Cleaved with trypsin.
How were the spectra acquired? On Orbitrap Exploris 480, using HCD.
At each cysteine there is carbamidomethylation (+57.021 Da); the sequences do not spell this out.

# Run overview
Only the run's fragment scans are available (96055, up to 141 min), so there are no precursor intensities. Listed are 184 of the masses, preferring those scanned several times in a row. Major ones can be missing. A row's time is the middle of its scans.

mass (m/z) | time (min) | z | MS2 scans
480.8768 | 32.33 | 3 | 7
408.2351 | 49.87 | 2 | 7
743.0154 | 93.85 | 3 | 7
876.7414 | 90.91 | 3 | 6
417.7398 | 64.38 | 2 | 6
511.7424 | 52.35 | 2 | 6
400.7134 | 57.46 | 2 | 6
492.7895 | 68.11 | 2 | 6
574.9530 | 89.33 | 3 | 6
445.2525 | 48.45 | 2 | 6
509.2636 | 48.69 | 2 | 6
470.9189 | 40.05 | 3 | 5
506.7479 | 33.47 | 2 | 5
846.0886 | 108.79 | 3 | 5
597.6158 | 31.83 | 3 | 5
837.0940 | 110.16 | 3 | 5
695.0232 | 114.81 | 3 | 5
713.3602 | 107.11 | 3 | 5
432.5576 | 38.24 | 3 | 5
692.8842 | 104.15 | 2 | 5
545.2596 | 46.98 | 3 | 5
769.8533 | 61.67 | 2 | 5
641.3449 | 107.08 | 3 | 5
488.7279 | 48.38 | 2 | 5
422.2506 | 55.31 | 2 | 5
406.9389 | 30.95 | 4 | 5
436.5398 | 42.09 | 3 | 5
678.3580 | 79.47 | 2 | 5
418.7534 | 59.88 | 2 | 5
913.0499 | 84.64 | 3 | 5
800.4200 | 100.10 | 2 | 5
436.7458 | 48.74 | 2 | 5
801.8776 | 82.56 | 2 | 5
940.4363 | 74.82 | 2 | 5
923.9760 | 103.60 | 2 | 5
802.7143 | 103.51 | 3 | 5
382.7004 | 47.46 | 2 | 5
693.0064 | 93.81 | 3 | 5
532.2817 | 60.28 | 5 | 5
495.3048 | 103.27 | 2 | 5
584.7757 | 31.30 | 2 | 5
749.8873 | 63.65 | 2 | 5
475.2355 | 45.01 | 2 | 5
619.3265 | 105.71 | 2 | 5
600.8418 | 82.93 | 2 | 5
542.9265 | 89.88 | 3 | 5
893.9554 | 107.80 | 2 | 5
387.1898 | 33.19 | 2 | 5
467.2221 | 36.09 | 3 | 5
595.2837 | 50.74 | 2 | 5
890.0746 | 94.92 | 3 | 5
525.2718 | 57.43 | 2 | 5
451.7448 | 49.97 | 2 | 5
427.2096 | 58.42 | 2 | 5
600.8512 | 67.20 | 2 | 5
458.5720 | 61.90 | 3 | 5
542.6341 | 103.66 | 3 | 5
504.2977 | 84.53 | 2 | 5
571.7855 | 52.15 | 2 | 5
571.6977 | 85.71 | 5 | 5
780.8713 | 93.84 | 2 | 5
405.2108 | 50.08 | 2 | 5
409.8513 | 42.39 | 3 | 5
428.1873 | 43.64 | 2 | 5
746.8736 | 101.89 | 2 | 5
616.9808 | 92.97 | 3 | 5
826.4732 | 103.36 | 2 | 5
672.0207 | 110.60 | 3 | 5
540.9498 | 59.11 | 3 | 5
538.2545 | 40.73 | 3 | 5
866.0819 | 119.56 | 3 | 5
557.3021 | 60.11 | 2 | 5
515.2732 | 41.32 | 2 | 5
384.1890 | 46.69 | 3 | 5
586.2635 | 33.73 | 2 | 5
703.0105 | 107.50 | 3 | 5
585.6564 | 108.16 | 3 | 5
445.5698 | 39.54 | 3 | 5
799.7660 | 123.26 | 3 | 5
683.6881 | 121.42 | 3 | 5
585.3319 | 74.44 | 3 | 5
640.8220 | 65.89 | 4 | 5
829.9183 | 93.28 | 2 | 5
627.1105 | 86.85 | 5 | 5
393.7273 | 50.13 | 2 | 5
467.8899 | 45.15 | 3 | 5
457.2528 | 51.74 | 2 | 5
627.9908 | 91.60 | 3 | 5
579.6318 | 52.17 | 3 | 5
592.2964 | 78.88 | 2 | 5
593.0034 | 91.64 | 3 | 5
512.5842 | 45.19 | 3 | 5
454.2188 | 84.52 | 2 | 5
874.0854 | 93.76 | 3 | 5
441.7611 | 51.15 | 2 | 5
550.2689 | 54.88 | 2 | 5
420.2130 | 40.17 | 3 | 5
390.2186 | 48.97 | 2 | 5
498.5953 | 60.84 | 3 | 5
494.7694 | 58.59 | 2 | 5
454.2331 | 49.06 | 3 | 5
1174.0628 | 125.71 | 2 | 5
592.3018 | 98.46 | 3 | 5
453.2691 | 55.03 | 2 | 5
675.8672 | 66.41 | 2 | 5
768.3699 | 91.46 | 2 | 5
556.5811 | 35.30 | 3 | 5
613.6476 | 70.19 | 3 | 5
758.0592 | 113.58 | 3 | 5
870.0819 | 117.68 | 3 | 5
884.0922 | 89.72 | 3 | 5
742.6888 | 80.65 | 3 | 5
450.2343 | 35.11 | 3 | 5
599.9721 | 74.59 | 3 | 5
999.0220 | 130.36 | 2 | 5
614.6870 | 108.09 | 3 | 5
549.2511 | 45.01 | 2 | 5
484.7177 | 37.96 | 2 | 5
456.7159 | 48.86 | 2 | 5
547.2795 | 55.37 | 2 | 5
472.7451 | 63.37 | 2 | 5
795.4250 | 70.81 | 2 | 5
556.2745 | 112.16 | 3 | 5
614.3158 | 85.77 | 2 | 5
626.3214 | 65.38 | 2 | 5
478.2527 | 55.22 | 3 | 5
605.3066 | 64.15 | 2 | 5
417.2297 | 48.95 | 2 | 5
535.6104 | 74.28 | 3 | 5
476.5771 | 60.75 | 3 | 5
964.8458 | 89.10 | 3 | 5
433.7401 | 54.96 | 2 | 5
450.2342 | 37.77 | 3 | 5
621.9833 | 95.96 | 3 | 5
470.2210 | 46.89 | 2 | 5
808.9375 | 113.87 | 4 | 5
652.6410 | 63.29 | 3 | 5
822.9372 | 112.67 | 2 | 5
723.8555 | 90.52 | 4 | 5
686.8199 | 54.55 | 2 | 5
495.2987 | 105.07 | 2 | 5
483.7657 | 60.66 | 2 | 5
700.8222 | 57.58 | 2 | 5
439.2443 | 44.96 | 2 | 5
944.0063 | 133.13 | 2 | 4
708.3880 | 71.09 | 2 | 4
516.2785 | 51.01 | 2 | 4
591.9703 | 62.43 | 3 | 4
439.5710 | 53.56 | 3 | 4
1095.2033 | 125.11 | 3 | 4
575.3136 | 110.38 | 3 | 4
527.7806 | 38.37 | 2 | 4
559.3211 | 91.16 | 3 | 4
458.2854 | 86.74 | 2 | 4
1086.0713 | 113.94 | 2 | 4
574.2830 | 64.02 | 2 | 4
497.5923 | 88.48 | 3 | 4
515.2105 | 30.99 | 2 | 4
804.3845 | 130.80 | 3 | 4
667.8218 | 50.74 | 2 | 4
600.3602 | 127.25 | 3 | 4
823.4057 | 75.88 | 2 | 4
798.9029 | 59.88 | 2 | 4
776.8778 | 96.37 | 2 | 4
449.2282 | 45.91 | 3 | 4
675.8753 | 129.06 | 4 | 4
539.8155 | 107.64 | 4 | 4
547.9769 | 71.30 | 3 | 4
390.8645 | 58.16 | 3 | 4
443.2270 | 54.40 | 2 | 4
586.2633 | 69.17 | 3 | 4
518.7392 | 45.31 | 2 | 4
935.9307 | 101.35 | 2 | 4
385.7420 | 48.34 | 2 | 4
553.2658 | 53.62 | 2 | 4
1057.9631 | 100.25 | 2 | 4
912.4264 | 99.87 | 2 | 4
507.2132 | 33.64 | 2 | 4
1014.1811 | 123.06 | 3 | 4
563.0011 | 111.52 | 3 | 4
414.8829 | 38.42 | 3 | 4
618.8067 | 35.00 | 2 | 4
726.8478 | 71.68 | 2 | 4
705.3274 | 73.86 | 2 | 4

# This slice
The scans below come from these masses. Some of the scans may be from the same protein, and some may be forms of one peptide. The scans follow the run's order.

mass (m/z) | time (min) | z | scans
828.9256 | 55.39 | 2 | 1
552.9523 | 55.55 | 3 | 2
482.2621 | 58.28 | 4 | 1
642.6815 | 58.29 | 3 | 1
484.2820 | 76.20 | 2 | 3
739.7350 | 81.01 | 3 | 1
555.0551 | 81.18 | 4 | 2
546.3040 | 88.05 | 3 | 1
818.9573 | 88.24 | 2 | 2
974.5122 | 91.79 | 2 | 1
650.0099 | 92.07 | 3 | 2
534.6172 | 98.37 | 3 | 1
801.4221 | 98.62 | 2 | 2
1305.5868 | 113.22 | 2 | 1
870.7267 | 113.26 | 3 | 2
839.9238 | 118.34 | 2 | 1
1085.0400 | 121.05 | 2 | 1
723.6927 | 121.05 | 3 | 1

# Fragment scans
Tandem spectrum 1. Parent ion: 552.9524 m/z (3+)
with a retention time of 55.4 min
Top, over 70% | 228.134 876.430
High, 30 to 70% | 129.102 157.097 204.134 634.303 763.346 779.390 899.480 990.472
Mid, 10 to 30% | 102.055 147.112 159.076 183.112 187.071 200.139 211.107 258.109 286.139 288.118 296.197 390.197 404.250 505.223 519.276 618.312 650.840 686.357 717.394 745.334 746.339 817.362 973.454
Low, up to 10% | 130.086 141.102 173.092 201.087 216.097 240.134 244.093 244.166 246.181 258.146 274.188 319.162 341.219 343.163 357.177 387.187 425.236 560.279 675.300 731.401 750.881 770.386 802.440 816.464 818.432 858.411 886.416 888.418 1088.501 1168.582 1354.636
Identified fragments: y1 at 147.112, y2 at 204.134, y3 at 319.162, y4 at 390.197, y5 at 505.223, y6 at 618.312, y7 at 731.401, y8 at 802.440, y9 at 899.480, y13 2+ at 650.840, y14 2+ at 686.357, y15 2+ at 750.881, y16 2+ at 779.390, b2 at 157.097, b3 at 286.139, b4 at 357.177, y1-NH3 at 130.086, y16-H2O 2+ at 770.386, a2 at 129.102, a3 at 258.146, internal AGS at 216.097, internal ADG at 244.093, internal GEA at 258.109, imm(E) at 102.055
Best candidate: VGEAGSEKPALLDADGK
P(correct): 0.99
Close rivals: n/a
Likely co-fragmented peptide: INIEDDGTVK/2 at m/z 552.28, with b2 at 228.134, y2 at 246.181, b3 at 341.219, y4 at 404.250, y5 at 519.276, y6 at 634.303, y7 at 763.346, y8 at 876.430, y9 at 990.472

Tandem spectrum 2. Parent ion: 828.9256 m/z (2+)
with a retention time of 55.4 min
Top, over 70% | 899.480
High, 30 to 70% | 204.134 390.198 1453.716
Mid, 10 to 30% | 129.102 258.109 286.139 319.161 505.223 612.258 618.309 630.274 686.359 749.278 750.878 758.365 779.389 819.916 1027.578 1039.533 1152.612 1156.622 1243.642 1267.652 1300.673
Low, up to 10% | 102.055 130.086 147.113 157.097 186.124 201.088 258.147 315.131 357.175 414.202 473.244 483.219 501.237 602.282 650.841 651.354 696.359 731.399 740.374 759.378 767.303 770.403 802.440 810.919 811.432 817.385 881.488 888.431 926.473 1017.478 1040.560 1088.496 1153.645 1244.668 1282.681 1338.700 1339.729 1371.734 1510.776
Same neutral mass as scan 1, in a different charge state and at about the same time. The peaks in common include that scan's y6, y7, y8, y9, y13 2+, y14 2+, y15 2+ and y16 2+.
Identified fragments: y1 at 147.113, y2 at 204.134, y3 at 319.161, y4 at 390.198, y5 at 505.223, y6 at 618.309, y7 at 731.399, y8 at 802.440, y9 at 899.480, y10 at 1027.578, y11 at 1156.622, y12 at 1243.642, y13 at 1300.673, y13 2+ at 650.841, y14 2+ at 686.359, y15 2+ at 750.878, y16 2+ at 779.389, b2 at 157.097, b3 at 286.139, b4 at 357.175, b5 at 414.202, b6 at 501.237, b7 at 630.274, b8 at 758.365, b11 at 1039.533, b12 at 1152.612, b13 at 1267.652, b14 at 1338.700, b15 at 1453.716, y1-NH3 at 130.086, y2-H2O at 186.124, y13-H2O at 1282.681, b6-H2O at 483.219, b7-H2O at 612.258, a2 at 129.102, a3 at 258.147, p-H2O 2+ at 819.916, internal EA at 201.088, internal GEA at 258.109, internal GEAG at 315.131, imm(E) at 102.055
Best candidate: VGEAGSEKPALLDADGK
P(correct): 0.99
Close rivals: n/a

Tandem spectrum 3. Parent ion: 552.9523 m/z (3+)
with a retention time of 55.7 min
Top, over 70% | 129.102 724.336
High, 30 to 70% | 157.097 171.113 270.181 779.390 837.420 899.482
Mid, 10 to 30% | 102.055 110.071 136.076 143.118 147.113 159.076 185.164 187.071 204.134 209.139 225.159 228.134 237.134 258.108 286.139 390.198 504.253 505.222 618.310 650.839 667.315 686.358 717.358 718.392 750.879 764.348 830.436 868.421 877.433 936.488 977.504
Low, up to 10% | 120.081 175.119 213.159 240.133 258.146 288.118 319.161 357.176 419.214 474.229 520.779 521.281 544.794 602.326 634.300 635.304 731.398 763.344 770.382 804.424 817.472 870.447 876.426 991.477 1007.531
Same precursor as scan 1 and at about the same time. The peaks in common include that scan's y5, y6, y7, y9, y13 2+, y14 2+, y15 2+ and y16 2+.
Identified fragments: y1 at 147.113, y2 at 204.134, y3 at 319.161, y4 at 390.198, y5 at 505.222, y6 at 618.310, y7 at 731.398, y9 at 899.482, y13 2+ at 650.839, y14 2+ at 686.358, y15 2+ at 750.879, y16 2+ at 779.390, b2 at 157.097, b3 at 286.139, b4 at 357.176, y16-H2O 2+ at 770.382, a2 at 129.102, a3 at 258.146, internal GE-CO at 159.076, internal GE at 187.071, internal GEA at 258.108, imm(E) at 102.055
Best candidate: VGEAGSEKPALLDADGK
P(correct): 0.99
Close rivals: n/a
Likely co-fragmented peptide: VAVIGYGSQGR/2 at m/z 553.80, with b2 at 171.113, y1 at 175.119, b3 at 270.181, y5 at 504.253, y6 at 667.315, y7 at 724.336, y8 at 837.420, y9 at 936.488, y10 at 1007.531

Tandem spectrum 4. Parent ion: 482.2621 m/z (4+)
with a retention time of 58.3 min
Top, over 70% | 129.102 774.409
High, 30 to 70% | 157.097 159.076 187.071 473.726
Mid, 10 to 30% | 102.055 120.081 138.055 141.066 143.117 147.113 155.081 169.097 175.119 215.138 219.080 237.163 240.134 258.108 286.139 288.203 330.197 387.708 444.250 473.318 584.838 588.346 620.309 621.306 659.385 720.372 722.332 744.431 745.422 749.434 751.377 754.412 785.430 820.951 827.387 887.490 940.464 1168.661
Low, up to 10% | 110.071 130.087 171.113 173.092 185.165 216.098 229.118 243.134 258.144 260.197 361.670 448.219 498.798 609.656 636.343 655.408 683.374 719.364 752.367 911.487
Against scan 2, the neutral mass is about 269.18 Da heavier. Recurring here: scan 2's b2 and b3. Moved by the same mass: that scan's y2 to 473.318 (y4 here), y3 to 588.346 (y5 here), y4 to 659.385 (y6 here), y5 to 774.409 (y7 here), y6 to 887.490 (y8 here).
Identified fragments: y1 at 175.119, y2 at 288.203, y4 at 473.318, y4 2+ at 237.163, y5 at 588.346, y6 at 659.385, y6 2+ at 330.197, y7 at 774.409, y7 2+ at 387.708, y8 at 887.490, y8 2+ at 444.250, y11 at 1168.661, y11 2+ at 584.838, y15 2+ at 785.430, y16 2+ at 820.951, y18 3+ at 609.656, b2 at 157.097, b3 at 286.139, a2 at 129.102, a3 at 258.144, internal GE-CO at 159.076, internal PA at 169.097, internal GE at 187.071, internal AGS at 216.098, internal LD at 229.118, internal GEA at 258.108, imm(E) at 102.055
Best candidate: VGEAGSEKPALLDADGKIR
P(correct): 0.99
Close rivals: n/a

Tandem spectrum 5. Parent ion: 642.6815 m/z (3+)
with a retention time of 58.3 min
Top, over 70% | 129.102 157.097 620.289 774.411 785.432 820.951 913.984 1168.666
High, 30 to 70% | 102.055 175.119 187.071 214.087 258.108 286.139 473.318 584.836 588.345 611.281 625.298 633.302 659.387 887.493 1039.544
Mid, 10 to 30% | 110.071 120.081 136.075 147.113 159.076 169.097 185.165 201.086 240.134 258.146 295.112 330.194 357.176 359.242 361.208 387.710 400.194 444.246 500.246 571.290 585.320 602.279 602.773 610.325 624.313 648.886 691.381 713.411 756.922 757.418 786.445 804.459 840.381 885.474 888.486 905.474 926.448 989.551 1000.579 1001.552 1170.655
Same neutral mass as scan 4, in a different charge state and at about the same time. The peaks in common include that scan's y7, y7 2+, y8, y8 2+, y11, y11 2+, y15 2+ and y16 2+.
Identified fragments: y1 at 175.119, y4 at 473.318, y5 at 588.345, y6 at 659.387, y6 2+ at 330.194, y7 at 774.411, y7 2+ at 387.710, y8 at 887.493, y8 2+ at 444.246, y9 at 1000.579, y11 at 1168.666, y11 2+ at 584.836, y12 2+ at 648.886, y13 2+ at 713.411, y14 2+ at 756.922, y15 2+ at 785.432, y16 2+ at 820.951, y17 2+ at 885.474, y18 2+ at 913.984, b2 at 157.097, b3 at 286.139, b4 at 357.176, b10 at 926.448, b11 at 1039.544, y18-NH3 2+ at 905.474, a2 at 129.102, a3 at 258.146, internal GE-CO at 159.076, internal PA at 169.097, internal GE at 187.071, internal EA at 201.086, internal GEA at 258.108, imm(E) at 102.055, y14 2+ isotope at 757.418
Best candidate: VGEAGSEKPALLDADGKIR
P(correct): 0.99
Close rivals: n/a

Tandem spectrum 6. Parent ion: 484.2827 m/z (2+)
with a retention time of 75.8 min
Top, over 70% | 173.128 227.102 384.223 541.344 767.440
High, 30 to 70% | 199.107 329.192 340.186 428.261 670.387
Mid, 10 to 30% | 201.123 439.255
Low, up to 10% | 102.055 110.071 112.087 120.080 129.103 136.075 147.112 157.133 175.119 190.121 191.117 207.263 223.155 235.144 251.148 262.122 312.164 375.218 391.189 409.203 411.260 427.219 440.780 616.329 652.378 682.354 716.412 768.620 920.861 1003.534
Identified fragments: y1 at 175.119, y3 at 329.192, y4 at 428.261, y5 at 541.344, y6 at 670.387, y7 at 767.440, y7 2+ at 384.223, b2 at 201.123, b4 at 427.219, y3-NH3 at 312.164, y6-H2O at 652.378, y7-H2O 2+ at 375.218, b4-H2O at 409.203, a2 at 173.128, internal PE-CO at 199.107, internal PE at 227.102, internal LPE at 340.186, internal PELV at 439.255, imm(E) at 102.055, imm(R-NH3) at 112.087
Best candidate: SLPELVPGR
P(correct): 0.99
Close rivals: n/a

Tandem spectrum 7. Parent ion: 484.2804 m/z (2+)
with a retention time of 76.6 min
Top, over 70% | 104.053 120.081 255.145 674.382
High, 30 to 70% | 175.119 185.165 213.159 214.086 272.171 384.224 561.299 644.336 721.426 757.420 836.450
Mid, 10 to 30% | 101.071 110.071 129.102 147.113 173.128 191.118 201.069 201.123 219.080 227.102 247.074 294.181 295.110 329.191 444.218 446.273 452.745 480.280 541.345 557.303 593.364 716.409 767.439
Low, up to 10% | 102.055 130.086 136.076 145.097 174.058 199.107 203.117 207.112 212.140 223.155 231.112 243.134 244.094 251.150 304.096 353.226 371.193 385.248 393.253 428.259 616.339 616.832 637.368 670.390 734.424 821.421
The same precursor as scan 6. Recurring here: scan 6's b2, y1, y3, y4, y5, y6, y7 and y7 2+.
Identified fragments: y1 at 175.119, y3 at 329.191, y4 at 428.259, y5 at 541.345, y6 at 670.390, y7 at 767.439, y7 2+ at 384.224, b2 at 201.123, a2 at 173.128, imm(E) at 102.055
Best candidate: SLPELVPGR
P(correct): 0.90
Close rivals: n/a
Likely co-fragmented peptide: MDGAISVFK/2 at m/z 484.25, with y1 at 147.113, b2 at 247.074, y2 at 294.181, b3 at 304.096, y4 at 480.280, y5 at 593.364, y7 at 721.426, y8 at 836.450

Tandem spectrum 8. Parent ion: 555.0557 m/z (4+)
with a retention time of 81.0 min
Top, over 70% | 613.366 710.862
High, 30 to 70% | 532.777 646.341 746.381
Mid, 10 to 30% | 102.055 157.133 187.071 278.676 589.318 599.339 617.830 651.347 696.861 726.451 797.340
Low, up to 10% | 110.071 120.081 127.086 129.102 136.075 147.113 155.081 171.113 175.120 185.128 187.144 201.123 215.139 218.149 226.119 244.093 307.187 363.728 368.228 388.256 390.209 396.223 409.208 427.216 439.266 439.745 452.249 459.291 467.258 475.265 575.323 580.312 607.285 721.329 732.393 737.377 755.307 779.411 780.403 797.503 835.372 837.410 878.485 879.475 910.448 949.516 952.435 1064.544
Identified fragments: y1 at 147.113, y2 at 218.149, y4 at 388.256, y5 at 459.291, y6 2+ at 278.676, y7 at 613.366, y7 2+ at 307.187, y8 at 726.451, y8 2+ at 363.728, b7 at 779.411, b7 2+ at 390.209, b8 at 878.485, b8 2+ at 439.745, b9 at 949.516, b9 2+ at 475.265, b10 at 1064.544, b10 2+ at 532.777, b11 2+ at 589.318, b12 2+ at 617.830, b13 2+ at 646.341, b14 2+ at 710.862, b15 2+ at 746.381, y1-H2O at 129.102, y2-NH3 at 201.123, b2-NH3 2+ at 127.086, b11-H2O 2+ at 580.312, b15-H2O 2+ at 737.377, internal GP at 155.081, internal AI-CO at 157.133, internal VA at 171.113, internal AI at 185.128, internal AD at 187.071, internal GPA at 226.119, internal GGE at 244.093, imm(E) at 102.055, imm(H) at 110.071
Best candidate: IRDLSGHVADIGGEAIGPAGLAK
P(correct): 0.99
Close rivals: n/a

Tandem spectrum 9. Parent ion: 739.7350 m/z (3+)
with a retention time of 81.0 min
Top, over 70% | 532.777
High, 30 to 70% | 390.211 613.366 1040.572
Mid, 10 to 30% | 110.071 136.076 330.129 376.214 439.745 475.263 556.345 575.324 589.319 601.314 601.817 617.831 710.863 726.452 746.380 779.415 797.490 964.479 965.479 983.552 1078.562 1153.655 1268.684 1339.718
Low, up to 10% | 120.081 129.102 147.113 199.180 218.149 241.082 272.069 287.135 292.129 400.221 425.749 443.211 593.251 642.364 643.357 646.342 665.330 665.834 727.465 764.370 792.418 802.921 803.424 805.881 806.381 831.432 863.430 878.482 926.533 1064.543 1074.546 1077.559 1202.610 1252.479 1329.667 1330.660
Same neutral mass as scan 8, at another charge and at about the same time. Shared peaks include that scan's b12 2+, b13 2+, b14 2+, b15 2+, y1, y2, y7 and y8.
Identified fragments: y1 at 147.113, y2 at 218.149, y6 at 556.345, y7 at 613.366, y8 at 726.452, y9 at 797.490, y10 at 926.533, y11 at 983.552, y12 at 1040.572, y13 at 1153.655, y14 at 1268.684, y15 at 1339.718, b7 at 779.415, b7 2+ at 390.211, b8 at 878.482, b8 2+ at 439.745, b9 2+ at 475.263, b10 at 1064.543, b10 2+ at 532.777, b11 2+ at 589.319, b12 2+ at 617.831, b13 2+ at 646.342, b14 2+ at 710.863, b15 2+ at 746.380, b16 2+ at 802.921, b17 2+ at 831.432, y1-H2O at 129.102, imm(H) at 110.071, b16 2+ isotope at 803.424
Best candidate: IRDLSGHVADIGGEAIGPAGLAK
P(correct): 0.99
Close rivals: n/a

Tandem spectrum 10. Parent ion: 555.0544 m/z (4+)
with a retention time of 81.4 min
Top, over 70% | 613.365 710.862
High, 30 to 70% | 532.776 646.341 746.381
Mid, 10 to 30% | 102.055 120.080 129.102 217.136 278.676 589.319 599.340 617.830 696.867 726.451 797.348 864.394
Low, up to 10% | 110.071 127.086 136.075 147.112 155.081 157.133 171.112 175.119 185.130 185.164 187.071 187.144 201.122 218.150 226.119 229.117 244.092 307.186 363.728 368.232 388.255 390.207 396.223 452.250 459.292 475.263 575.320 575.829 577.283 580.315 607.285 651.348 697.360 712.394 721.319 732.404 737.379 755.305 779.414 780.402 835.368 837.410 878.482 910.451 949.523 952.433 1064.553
Same precursor as scan 8 and at about the same time. Shared peaks include scan 8's y2, y4, y5, y6 2+, y7, y7 2+, y8 and y8 2+.
Identified fragments: y1 at 147.112, y2 at 218.150, y4 at 388.255, y5 at 459.292, y6 2+ at 278.676, y7 at 613.365, y7 2+ at 307.186, y8 at 726.451, y8 2+ at 363.728, b7 at 779.414, b7 2+ at 390.207, b8 at 878.482, b9 at 949.523, b9 2+ at 475.263, b10 at 1064.553, b10 2+ at 532.776, b11 2+ at 589.319, b12 2+ at 617.830, b13 2+ at 646.341, b14 2+ at 710.862, b15 2+ at 746.381, y1-H2O at 129.102, y2-NH3 at 201.122, b2-NH3 2+ at 127.086, b11-H2O 2+ at 580.315, b15-H2O 2+ at 737.379, internal GP at 155.081, internal AI-CO at 157.133, internal VA at 171.112, internal AI at 185.130, internal AD at 187.071, internal GPA at 226.119, internal DL at 229.117, internal GGE at 244.092, imm(E) at 102.055, imm(H) at 110.071
Best candidate: IRDLSGHVADIGGEAIGPAGLAK
P(correct): 0.99
Close rivals: n/a

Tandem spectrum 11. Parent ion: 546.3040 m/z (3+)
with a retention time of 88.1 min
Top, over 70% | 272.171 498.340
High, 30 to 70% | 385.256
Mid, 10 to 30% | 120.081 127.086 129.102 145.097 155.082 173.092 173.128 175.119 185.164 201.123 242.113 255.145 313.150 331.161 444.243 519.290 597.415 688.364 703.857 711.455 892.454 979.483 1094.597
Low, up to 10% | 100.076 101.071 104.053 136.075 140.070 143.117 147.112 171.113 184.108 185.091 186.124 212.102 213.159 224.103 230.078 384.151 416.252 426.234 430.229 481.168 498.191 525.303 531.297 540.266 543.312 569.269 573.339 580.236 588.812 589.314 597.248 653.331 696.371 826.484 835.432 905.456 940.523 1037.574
Identified fragments: y1 at 175.119, y2 at 272.171, y3 at 385.256, y4 at 498.340, y5 at 597.415, y6 at 711.455, y7 at 826.484, y8 at 940.523, y9 at 1037.574, y9 2+ at 519.290, y10 at 1094.597, b2 at 173.092, b4 at 331.161, b5 at 444.243, b6 at 543.312, y2-NH3 at 255.145, b2-H2O at 155.082, b3-H2O at 242.113, b4-H2O at 313.150, b5-H2O at 426.234, b6-H2O at 525.303, a2 at 145.097, a5 at 416.252, internal PN-CO at 184.108, internal IV-CO at 185.164, internal PN at 212.102, internal IV at 213.159, internal ND at 230.078, internal GPND at 384.151
Best candidate: ATSAIVGPNDNVIIPR
P(correct): 0.99
Close rivals: n/a
Likely co-fragmented peptide: LSGFDVDLAR/2 at m/z 546.79, with b2 at 201.123, y5 at 573.339, y6 at 688.364, y7 at 835.432, y8 at 892.454, y9 at 979.483

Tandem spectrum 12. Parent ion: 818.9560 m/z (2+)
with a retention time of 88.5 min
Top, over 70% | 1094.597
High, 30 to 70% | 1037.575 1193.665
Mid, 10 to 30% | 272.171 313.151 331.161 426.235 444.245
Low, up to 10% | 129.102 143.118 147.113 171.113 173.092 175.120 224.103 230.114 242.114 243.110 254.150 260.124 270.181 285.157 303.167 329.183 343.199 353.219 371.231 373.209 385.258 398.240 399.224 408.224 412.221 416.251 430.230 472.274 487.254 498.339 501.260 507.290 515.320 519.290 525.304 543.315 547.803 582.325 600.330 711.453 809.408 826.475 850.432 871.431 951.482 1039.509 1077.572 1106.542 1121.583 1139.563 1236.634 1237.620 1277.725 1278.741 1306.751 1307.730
The same neutral mass as scan 11, at another charge and at about the same time. Shared peaks include that scan's y2, y3, y4, y6, y7, y9, y9 2+ and y10.
Identified fragments: y1 at 175.120, y2 at 272.171, y3 at 385.258, y4 at 498.339, y6 at 711.453, y7 at 826.475, y9 at 1037.575, y9 2+ at 519.290, y10 at 1094.597, y10 2+ at 547.803, y11 at 1193.665, y12 at 1306.751, b2 at 173.092, b3 at 260.124, b4 at 331.161, b5 at 444.245, b6 at 543.315, b7 at 600.330, b12 at 1139.563, y10-NH3 at 1077.572, b3-H2O at 242.114, b4-H2O at 313.151, b5-H2O at 426.235, b6-H2O at 525.304, b7-H2O at 582.325, a4 at 303.167, a5 at 416.251, a6 at 515.320, internal VGP at 254.150, internal IVG at 270.181, internal SAIV at 371.231, internal TSAI at 373.209
Best candidate: ATSAIVGPNDNVIIPR
P(correct): 0.99
Close rivals: n/a

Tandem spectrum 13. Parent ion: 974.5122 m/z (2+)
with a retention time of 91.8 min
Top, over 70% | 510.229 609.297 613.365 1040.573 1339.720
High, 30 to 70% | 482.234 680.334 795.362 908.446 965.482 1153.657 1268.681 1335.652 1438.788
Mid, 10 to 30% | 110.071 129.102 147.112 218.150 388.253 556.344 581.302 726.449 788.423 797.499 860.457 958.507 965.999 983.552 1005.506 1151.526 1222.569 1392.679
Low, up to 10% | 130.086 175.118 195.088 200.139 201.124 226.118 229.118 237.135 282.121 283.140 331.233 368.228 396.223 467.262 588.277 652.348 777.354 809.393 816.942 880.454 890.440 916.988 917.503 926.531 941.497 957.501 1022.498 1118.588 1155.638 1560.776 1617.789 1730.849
Compared with scan 9, this peptide measures about 269.17 Da lighter. Recurring here: that scan's y7, y8, y10, y11, y12, y13, y14 and y15. Moved by the same mass: that scan's b7 to 510.229 (b5 here), b8 to 609.297 (b6 here), b10 to 795.362 (b8 here).
Identified fragments: y1 at 147.112, y2 at 218.150, y3 at 331.233, y4 at 388.253, y6 at 556.344, y7 at 613.365, y8 at 726.449, y10 at 926.531, y11 at 983.552, y12 at 1040.573, y13 at 1153.657, y14 at 1268.681, y15 at 1339.720, y16 at 1438.788, y17 2+ at 788.423, y18 2+ at 816.942, y19 2+ at 860.457, y20 2+ at 916.988, b2 at 229.118, b5 at 510.229, b6 at 609.297, b7 at 680.334, b8 at 795.362, b9 at 908.446, b11 at 1022.498, b12 at 1151.526, b13 at 1222.569, b14 at 1335.652, b15 at 1392.679, b17 at 1560.776, b18 at 1617.789, b18 2+ at 809.393, y1-H2O at 129.102, y1-NH3 at 130.086, y2-H2O at 200.139, b8-H2O at 777.354, b9-H2O at 890.440, a2 at 201.124, a5 at 482.234, a6 at 581.302, a9 at 880.454, p-NH3 2+ at 965.999, internal GH at 195.088, internal GPA at 226.118, internal HV at 237.135, internal SGH at 282.121, internal GPAG at 283.140, imm(H) at 110.071
Best candidate: DLSGHVADIGGEAIGPAGLAK
P(correct): 0.99
Close rivals: n/a

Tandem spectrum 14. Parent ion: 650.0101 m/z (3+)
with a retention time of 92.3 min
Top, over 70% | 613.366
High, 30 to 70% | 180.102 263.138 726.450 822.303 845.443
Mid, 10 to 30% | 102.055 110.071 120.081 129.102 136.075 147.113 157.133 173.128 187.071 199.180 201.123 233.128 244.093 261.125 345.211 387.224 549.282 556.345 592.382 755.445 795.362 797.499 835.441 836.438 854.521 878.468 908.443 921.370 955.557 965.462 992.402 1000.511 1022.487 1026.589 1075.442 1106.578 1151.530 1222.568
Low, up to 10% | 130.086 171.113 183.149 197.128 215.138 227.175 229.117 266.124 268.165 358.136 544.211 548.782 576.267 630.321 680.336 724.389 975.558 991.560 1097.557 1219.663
The same neutral mass as scan 13, in a different charge state. Shared peaks include that scan's b9, b11, b12, b13, y1, y6, y7 and y8.
Identified fragments: y1 at 147.113, y6 at 556.345, y7 at 613.366, y8 at 726.450, b2 at 229.117, b7 at 680.336, b8 at 795.362, b9 at 908.443, b10 at 965.462, b11 at 1022.487, b12 at 1151.530, b12 2+ at 576.267, b13 at 1222.568, y1-H2O at 129.102, y1-NH3 at 130.086, a2 at 201.123, internal GGE at 244.093, internal IGP at 268.165, imm(E) at 102.055, imm(H) at 110.071
Best candidate: DLSGHVADIGGEAIGPAGLAK
P(correct): 0.99
Close rivals: n/a
Likely co-fragmented peptide: LM[Oxidation]NQDIIDLYDRVPTK/3 at m/z 650.67, with b2 at 261.125, y3 at 345.211, y7 at 878.468, y8 at 991.560, y9 at 1106.578, y10 at 1219.663

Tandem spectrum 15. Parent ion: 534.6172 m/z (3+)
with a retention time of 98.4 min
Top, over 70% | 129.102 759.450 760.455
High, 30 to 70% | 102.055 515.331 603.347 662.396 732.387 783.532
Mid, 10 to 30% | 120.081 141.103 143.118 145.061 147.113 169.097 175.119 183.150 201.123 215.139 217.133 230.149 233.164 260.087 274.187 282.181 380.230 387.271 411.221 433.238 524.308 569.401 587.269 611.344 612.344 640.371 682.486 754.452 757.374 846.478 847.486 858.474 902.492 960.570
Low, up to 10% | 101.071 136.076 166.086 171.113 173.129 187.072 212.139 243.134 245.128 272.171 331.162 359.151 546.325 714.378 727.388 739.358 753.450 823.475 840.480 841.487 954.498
Identified fragments: y1 at 147.113, y4 at 433.238, y5 at 546.325, y6 at 603.347, y7 at 732.387, y9 at 902.492, b2 at 145.061, b3 at 260.087, b4 at 359.151, b6 at 587.269, b8 at 757.374, y1-H2O at 129.102, y7-H2O at 714.378, b8-H2O at 739.358, a4 at 331.162, imm(Q) at 101.071, imm(E) at 102.055
Best candidate: SGDVVELGIEGLGTQK
P(correct): 0.99
Close rivals: n/a
Likely co-fragmented peptide: TKPALELSPFQLVR/3 at m/z 533.65, with y1 at 175.119, b2 at 230.149, y2 at 274.187, y3 at 387.271, y4 at 515.331, b6 at 640.371, y5 at 662.396, b7 at 753.450, y6 at 759.450, b8 at 840.480, y7 at 846.478

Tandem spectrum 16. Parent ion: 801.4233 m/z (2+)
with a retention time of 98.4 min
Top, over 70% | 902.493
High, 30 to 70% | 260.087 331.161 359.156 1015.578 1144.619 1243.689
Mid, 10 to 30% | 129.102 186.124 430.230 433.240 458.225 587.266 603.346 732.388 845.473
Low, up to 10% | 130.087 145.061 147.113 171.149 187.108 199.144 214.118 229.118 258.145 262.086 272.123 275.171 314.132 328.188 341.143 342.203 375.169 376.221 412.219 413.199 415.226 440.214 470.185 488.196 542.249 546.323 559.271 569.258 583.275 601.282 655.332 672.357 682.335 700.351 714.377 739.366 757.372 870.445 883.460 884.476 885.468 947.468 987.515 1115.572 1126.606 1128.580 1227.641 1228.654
The same neutral mass as scan 15, in a different charge state and at about the same time. Recurring here: scan 15's b6, b8, y1, y4, y5, y6, y7 and y9.
Identified fragments: y1 at 147.113, y2 at 275.171, y3 at 376.221, y4 at 433.240, y5 at 546.323, y6 at 603.346, y7 at 732.388, y8 at 845.473, y9 at 902.493, y10 at 1015.578, y11 at 1144.619, y12 at 1243.689, b2 at 145.061, b3 at 260.087, b4 at 359.156, b5 at 458.225, b6 at 587.266, b7 at 700.351, b8 at 757.372, y1-H2O at 129.102, y1-NH3 at 130.087, y2-NH3 at 258.145, y4-H2O at 415.226, y7-H2O at 714.377, y9-H2O at 884.476, y9-NH3 at 885.468, y11-H2O at 1126.606, b4-H2O at 341.143, b5-H2O at 440.214, b6-H2O at 569.258, b7-H2O at 682.335, b8-H2O at 739.366, a4 at 331.161, a5 at 430.230, a6 at 559.271, a7 at 672.357, internal VV-CO at 171.149, internal VV at 199.144, internal VE at 229.118, internal GDV at 272.123, internal VVE at 328.188, internal VEL at 342.203
Best candidate: SGDVVELGIEGLGTQK
P(correct): 0.99
Close rivals: n/a

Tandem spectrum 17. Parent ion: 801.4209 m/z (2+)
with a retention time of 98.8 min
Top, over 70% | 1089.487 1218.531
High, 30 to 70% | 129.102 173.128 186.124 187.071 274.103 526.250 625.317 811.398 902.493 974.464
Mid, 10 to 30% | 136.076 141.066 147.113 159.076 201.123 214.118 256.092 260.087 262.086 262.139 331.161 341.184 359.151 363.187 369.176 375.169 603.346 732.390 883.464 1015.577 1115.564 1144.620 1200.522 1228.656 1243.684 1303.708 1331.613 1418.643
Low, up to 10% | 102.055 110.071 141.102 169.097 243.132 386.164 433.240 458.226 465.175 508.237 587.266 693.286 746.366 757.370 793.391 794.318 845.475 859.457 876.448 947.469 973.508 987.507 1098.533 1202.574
Same neutral mass as scan 15, at another charge and at about the same time. Recurring here: scan 15's b3, b6, b8, y1, y4, y6, y7 and y9.
Identified fragments: y1 at 147.113, y4 at 433.240, y6 at 603.346, y7 at 732.390, y8 at 845.475, y9 at 902.493, y10 at 1015.577, y11 at 1144.620, y12 at 1243.684, b3 at 260.087, b5 at 458.226, b6 at 587.266, b8 at 757.370, y1-H2O at 129.102, imm(E) at 102.055
Best candidate: SGDVVELGIEGLGTQK
P(correct): 0.99
Close rivals: n/a
Likely co-fragmented peptide: M[Oxidation]NIIQQLEAEQAAK/2 at m/z 801.91, with b2 at 262.086, b3 at 375.169, y7 at 746.366, y9 at 987.507, y10 at 1115.564, y11 at 1228.656

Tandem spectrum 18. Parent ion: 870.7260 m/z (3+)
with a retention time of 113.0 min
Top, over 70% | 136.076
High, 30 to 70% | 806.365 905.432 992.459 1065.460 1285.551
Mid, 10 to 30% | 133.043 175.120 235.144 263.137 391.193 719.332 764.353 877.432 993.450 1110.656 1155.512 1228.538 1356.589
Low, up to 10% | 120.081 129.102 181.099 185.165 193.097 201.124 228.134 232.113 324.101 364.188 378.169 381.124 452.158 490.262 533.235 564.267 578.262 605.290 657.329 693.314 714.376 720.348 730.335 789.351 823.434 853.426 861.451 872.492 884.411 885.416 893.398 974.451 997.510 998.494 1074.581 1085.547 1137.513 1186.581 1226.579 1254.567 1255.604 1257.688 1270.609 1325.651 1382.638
Identified fragments: y1 at 175.120, y3 at 391.193, y4 at 490.262, y5 at 605.290, y6 at 719.332, y7 at 806.365, y8 at 905.432, y9 at 1065.460, y9 2+ at 533.235, y10 at 1228.538, y11 at 1285.551, y12 at 1356.589, b2 at 263.137, b3 at 364.188, b5 at 564.267, b6 at 693.314, b7 at 764.353, b8 at 877.432, b9 at 992.459, b10 at 1155.512, b13 at 1382.638, b9-H2O at 974.451, b10-H2O at 1137.513, a2 at 235.144, internal VT at 201.124, internal VAG at 228.134, internal YC at 324.101, internal DYV at 378.169, internal GYC at 381.124, internal AGYC at 452.158, imm(C(cam)) at 133.043, imm(Y) at 136.076
Best candidate: YVTEAEALDYVAGYCVSNDVSER
P(correct): 0.99
Close rivals: n/a

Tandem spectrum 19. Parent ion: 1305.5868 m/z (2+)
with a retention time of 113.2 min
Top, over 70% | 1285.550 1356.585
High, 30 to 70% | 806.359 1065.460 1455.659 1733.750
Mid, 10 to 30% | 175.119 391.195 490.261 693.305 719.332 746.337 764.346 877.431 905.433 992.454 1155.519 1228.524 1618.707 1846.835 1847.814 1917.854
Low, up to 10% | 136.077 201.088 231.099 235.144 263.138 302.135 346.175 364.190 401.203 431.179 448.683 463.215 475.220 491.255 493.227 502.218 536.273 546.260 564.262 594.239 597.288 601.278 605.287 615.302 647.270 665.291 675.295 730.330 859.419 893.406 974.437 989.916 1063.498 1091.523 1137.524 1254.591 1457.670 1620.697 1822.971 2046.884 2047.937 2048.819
Same neutral mass as scan 18, at another charge and at about the same time. The peaks in common include that scan's y5, y6, y7, y8, y9, y10, y11 and y12.
Identified fragments: y1 at 175.119, y3 at 391.195, y4 at 490.261, y5 at 605.287, y6 at 719.332, y7 at 806.359, y8 at 905.433, y9 at 1065.460, y10 at 1228.524, y11 at 1285.550, y12 at 1356.585, y13 at 1455.659, y14 at 1618.707, y15 at 1733.750, y16 at 1846.835, y17 at 1917.854, y18 at 2046.884, b2 at 263.138, b3 at 364.190, b4 at 493.227, b5 at 564.262, b6 at 693.305, b7 at 764.346, b8 at 877.431, b9 at 992.454, b10 at 1155.519, b11 at 1254.591, b3-H2O at 346.175, b4-H2O at 475.220, b5-H2O at 546.260, b6-H2O at 675.295, b7-H2O at 746.337, b8-H2O at 859.419, b9-H2O at 974.437, b10-H2O at 1137.524, a2 at 235.144, a5 at 536.273, internal EA at 201.088, internal TE at 231.099, internal TEA at 302.135, internal VTEA at 401.203, internal TEAE at 431.179, internal ALDY at 463.215, imm(Y) at 136.077
Best candidate: YVTEAEALDYVAGYCVSNDVSER
P(correct): 0.99
Close rivals: n/a

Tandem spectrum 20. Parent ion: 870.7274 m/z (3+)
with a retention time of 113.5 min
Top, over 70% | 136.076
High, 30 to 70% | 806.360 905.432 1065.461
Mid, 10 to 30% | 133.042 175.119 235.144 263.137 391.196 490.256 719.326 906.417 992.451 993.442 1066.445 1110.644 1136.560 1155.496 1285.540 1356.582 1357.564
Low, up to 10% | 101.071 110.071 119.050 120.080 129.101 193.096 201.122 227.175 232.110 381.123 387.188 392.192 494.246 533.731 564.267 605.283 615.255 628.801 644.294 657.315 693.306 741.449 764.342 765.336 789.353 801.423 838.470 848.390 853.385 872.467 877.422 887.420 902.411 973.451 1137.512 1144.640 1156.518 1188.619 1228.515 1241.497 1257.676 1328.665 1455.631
Same neutral mass as scan 19, at another charge and at about the same time. Shared peaks include scan 19's y6, y7, y8, y9, y10, y11, y12 and y13.
Identified fragments: y1 at 175.119, y3 at 391.196, y4 at 490.256, y5 at 605.283, y6 at 719.326, y7 at 806.360, y8 at 905.432, y9 at 1065.461, y10 at 1228.515, y11 at 1285.540, y12 at 1356.582, y13 at 1455.631, b2 at 263.137, b5 at 564.267, b6 at 693.306, b7 at 764.342, b8 at 877.422, b9 at 992.451, b10 at 1155.496, y8-H2O at 887.420, b10-H2O at 1137.512, a2 at 235.144, internal VT at 201.122, internal GYC at 381.123, imm(C(cam)) at 133.042, imm(Y) at 136.076
Best candidate: YVTEAEALDYVAGYCVSNDVSER
P(correct): 0.99
Close rivals: n/a

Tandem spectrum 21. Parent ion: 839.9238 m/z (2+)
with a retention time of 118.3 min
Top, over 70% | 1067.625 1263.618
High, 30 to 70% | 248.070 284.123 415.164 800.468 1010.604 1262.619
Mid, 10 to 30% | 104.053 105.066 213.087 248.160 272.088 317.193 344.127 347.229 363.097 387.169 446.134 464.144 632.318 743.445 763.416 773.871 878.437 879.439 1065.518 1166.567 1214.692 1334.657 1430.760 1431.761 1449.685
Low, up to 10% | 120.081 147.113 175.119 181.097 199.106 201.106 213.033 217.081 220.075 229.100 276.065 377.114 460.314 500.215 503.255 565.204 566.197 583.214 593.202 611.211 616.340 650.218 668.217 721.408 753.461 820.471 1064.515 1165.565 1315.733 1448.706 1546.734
Identified fragments: y1 at 147.113, y2 at 248.160, y3 at 347.229, y4 at 460.314, y6 at 743.445, y7 at 800.468, y9 at 1010.604, y10 at 1067.625, y11 at 1214.692, y12 at 1315.733, y13 at 1430.760, b2 at 248.070, b3 at 363.097, b4 at 464.144, b5 at 611.211, b4-H2O at 446.134, b5-H2O at 593.202, b6-H2O at 650.218, a2 at 220.075, a5 at 583.214, internal CDT at 377.114, imm(F) at 120.081, y13 isotope at 1431.761
Best candidate: SCDTFGPIGPWLVTK with an M+1 precursor
P(correct): 0.99
Close rivals: n/a

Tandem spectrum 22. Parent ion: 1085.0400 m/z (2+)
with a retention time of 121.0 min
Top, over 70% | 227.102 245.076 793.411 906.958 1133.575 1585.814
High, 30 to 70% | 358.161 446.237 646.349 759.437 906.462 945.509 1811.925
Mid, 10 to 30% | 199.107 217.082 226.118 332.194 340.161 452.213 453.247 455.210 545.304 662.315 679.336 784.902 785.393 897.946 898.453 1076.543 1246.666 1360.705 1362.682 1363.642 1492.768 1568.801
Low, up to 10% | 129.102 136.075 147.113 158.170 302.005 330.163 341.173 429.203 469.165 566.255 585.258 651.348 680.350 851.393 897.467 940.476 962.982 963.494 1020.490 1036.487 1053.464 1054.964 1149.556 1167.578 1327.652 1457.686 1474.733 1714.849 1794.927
Identified fragments: y1 at 147.113, y3 at 332.194, y4 at 446.237, y5 at 545.304, y6 at 646.349, y7 at 759.437, y8 at 945.509, y9 at 1076.543, y10 at 1133.575, y11 at 1246.666, y12 at 1360.705, y14 at 1585.814, y14 2+ at 793.411, y15 at 1714.849, y16 at 1811.925, y16 2+ at 906.462, y17 2+ at 962.982, b2 at 245.076, b3 at 358.161, b4 at 455.210, b9 at 1036.487, y1-H2O at 129.102, y4-NH3 at 429.203, y14-NH3 at 1568.801, y14-NH3 2+ at 784.902, y16-H2O 2+ at 897.467, y16-NH3 2+ at 897.946, b5-H2O at 566.255, a2 at 217.082, a3 at 330.163, internal PE-CO at 199.107, internal PQ at 226.118, internal PE at 227.102, internal PQN at 340.161, internal PEPQ at 452.213, internal PQNL at 453.247, internal PEPQNL at 679.336, y16-NH3 2+ isotope at 898.453, y16 2+ isotope at 906.958
Best candidate: DEIPEPQNLGMWLTVNGQK
P(correct): 0.99
Close rivals: n/a

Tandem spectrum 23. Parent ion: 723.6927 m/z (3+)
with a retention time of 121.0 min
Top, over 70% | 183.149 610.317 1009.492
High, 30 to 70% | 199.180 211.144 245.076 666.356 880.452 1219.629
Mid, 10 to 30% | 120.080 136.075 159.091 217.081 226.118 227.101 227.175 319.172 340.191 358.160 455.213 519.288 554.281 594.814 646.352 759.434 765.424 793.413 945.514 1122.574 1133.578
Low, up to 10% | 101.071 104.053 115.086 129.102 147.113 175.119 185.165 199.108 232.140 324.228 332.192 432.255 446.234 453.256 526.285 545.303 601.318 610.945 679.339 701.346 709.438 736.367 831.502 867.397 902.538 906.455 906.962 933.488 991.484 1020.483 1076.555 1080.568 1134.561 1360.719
Same neutral mass as scan 22, at another charge and at about the same time. Shared peaks include that scan's y5, y6, y7, y8, y9, y10, y14 2+ and y16 2+.
Identified fragments: y1 at 147.113, y3 at 332.192, y4 at 446.234, y5 at 545.303, y6 at 646.352, y7 at 759.434, y8 at 945.514, y9 at 1076.555, y10 at 1133.578, y14 2+ at 793.413, y16 2+ at 906.455, b2 at 245.076, b3 at 358.160, b4 at 455.213, y1-H2O at 129.102, y13-NH3 2+ at 736.367, a2 at 217.081, internal PEPQNL at 679.339, imm(Q) at 101.071, imm(M) at 104.053, imm(W) at 159.091, y16 2+ isotope at 906.962
Best candidate: DEIPEPQNLGMWLTVNGQK
P(correct): 0.99
Close rivals: n/a

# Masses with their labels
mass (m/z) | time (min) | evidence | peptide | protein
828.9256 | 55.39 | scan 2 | VGEAGSEKPALLDADGK | FAA hydrolase family protein (Q1MNE1)
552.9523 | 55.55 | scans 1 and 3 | VGEAGSEKPALLDADGK | FAA hydrolase family protein (Q1MNE1)
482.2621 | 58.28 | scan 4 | VGEAGSEKPALLDADGKIR | FAA hydrolase family protein (Q1MNE1)
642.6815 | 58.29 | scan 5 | VGEAGSEKPALLDADGKIR | FAA hydrolase family protein (Q1MNE1)
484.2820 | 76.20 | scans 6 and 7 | SLPELVPGR | FAA hydrolase family protein (Q1MNE1)
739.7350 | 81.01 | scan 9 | IRDLSGHVADIGGEAIGPAGLAK | FAA hydrolase family protein (Q1MNE1)
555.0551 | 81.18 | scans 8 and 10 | IRDLSGHVADIGGEAIGPAGLAK | FAA hydrolase family protein (Q1MNE1)
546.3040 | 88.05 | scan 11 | ATSAIVGPNDNVIIPR | FAA hydrolase family protein (Q1MNE1)
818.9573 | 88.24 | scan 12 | ATSAIVGPNDNVIIPR | FAA hydrolase family protein (Q1MNE1)
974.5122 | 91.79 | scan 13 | DLSGHVADIGGEAIGPAGLAK | FAA hydrolase family protein (Q1MNE1)
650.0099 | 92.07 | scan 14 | DLSGHVADIGGEAIGPAGLAK | FAA hydrolase family protein (Q1MNE1)
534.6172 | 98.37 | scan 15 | SGDVVELGIEGLGTQK | FAA hydrolase family protein (Q1MNE1)
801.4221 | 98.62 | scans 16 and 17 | SGDVVELGIEGLGTQK | FAA hydrolase family protein (Q1MNE1)
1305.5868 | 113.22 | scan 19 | YVTEAEALDYVAGYCVSNDVSER | FAA hydrolase family protein (Q1MNE1)
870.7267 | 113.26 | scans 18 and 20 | YVTEAEALDYVAGYCVSNDVSER | FAA hydrolase family protein (Q1MNE1)
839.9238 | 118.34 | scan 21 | SCDTFGPIGPWLVTK with an M+1 precursor | FAA hydrolase family protein (Q1MNE1)
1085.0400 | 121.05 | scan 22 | DEIPEPQNLGMWLTVNGQK | FAA hydrolase family protein (Q1MNE1)
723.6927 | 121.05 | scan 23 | DEIPEPQNLGMWLTVNGQK | FAA hydrolase family protein (Q1MNE1)

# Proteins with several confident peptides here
- Scans 1, 2, 3, 4, 5, 6, 7, 8, 9, 10, 11, 12, 13, 14, 15, 16, 17, 18, 19, 20, 21, 22 and 23: 10 peptides of FAA hydrolase family protein (RL0016, Q1MNE1, Rhizobium johnstonii). These scans cover residues 6-45, 53-61, 100-115, 136-158, 173-206 and 258-273 of its 280 residues.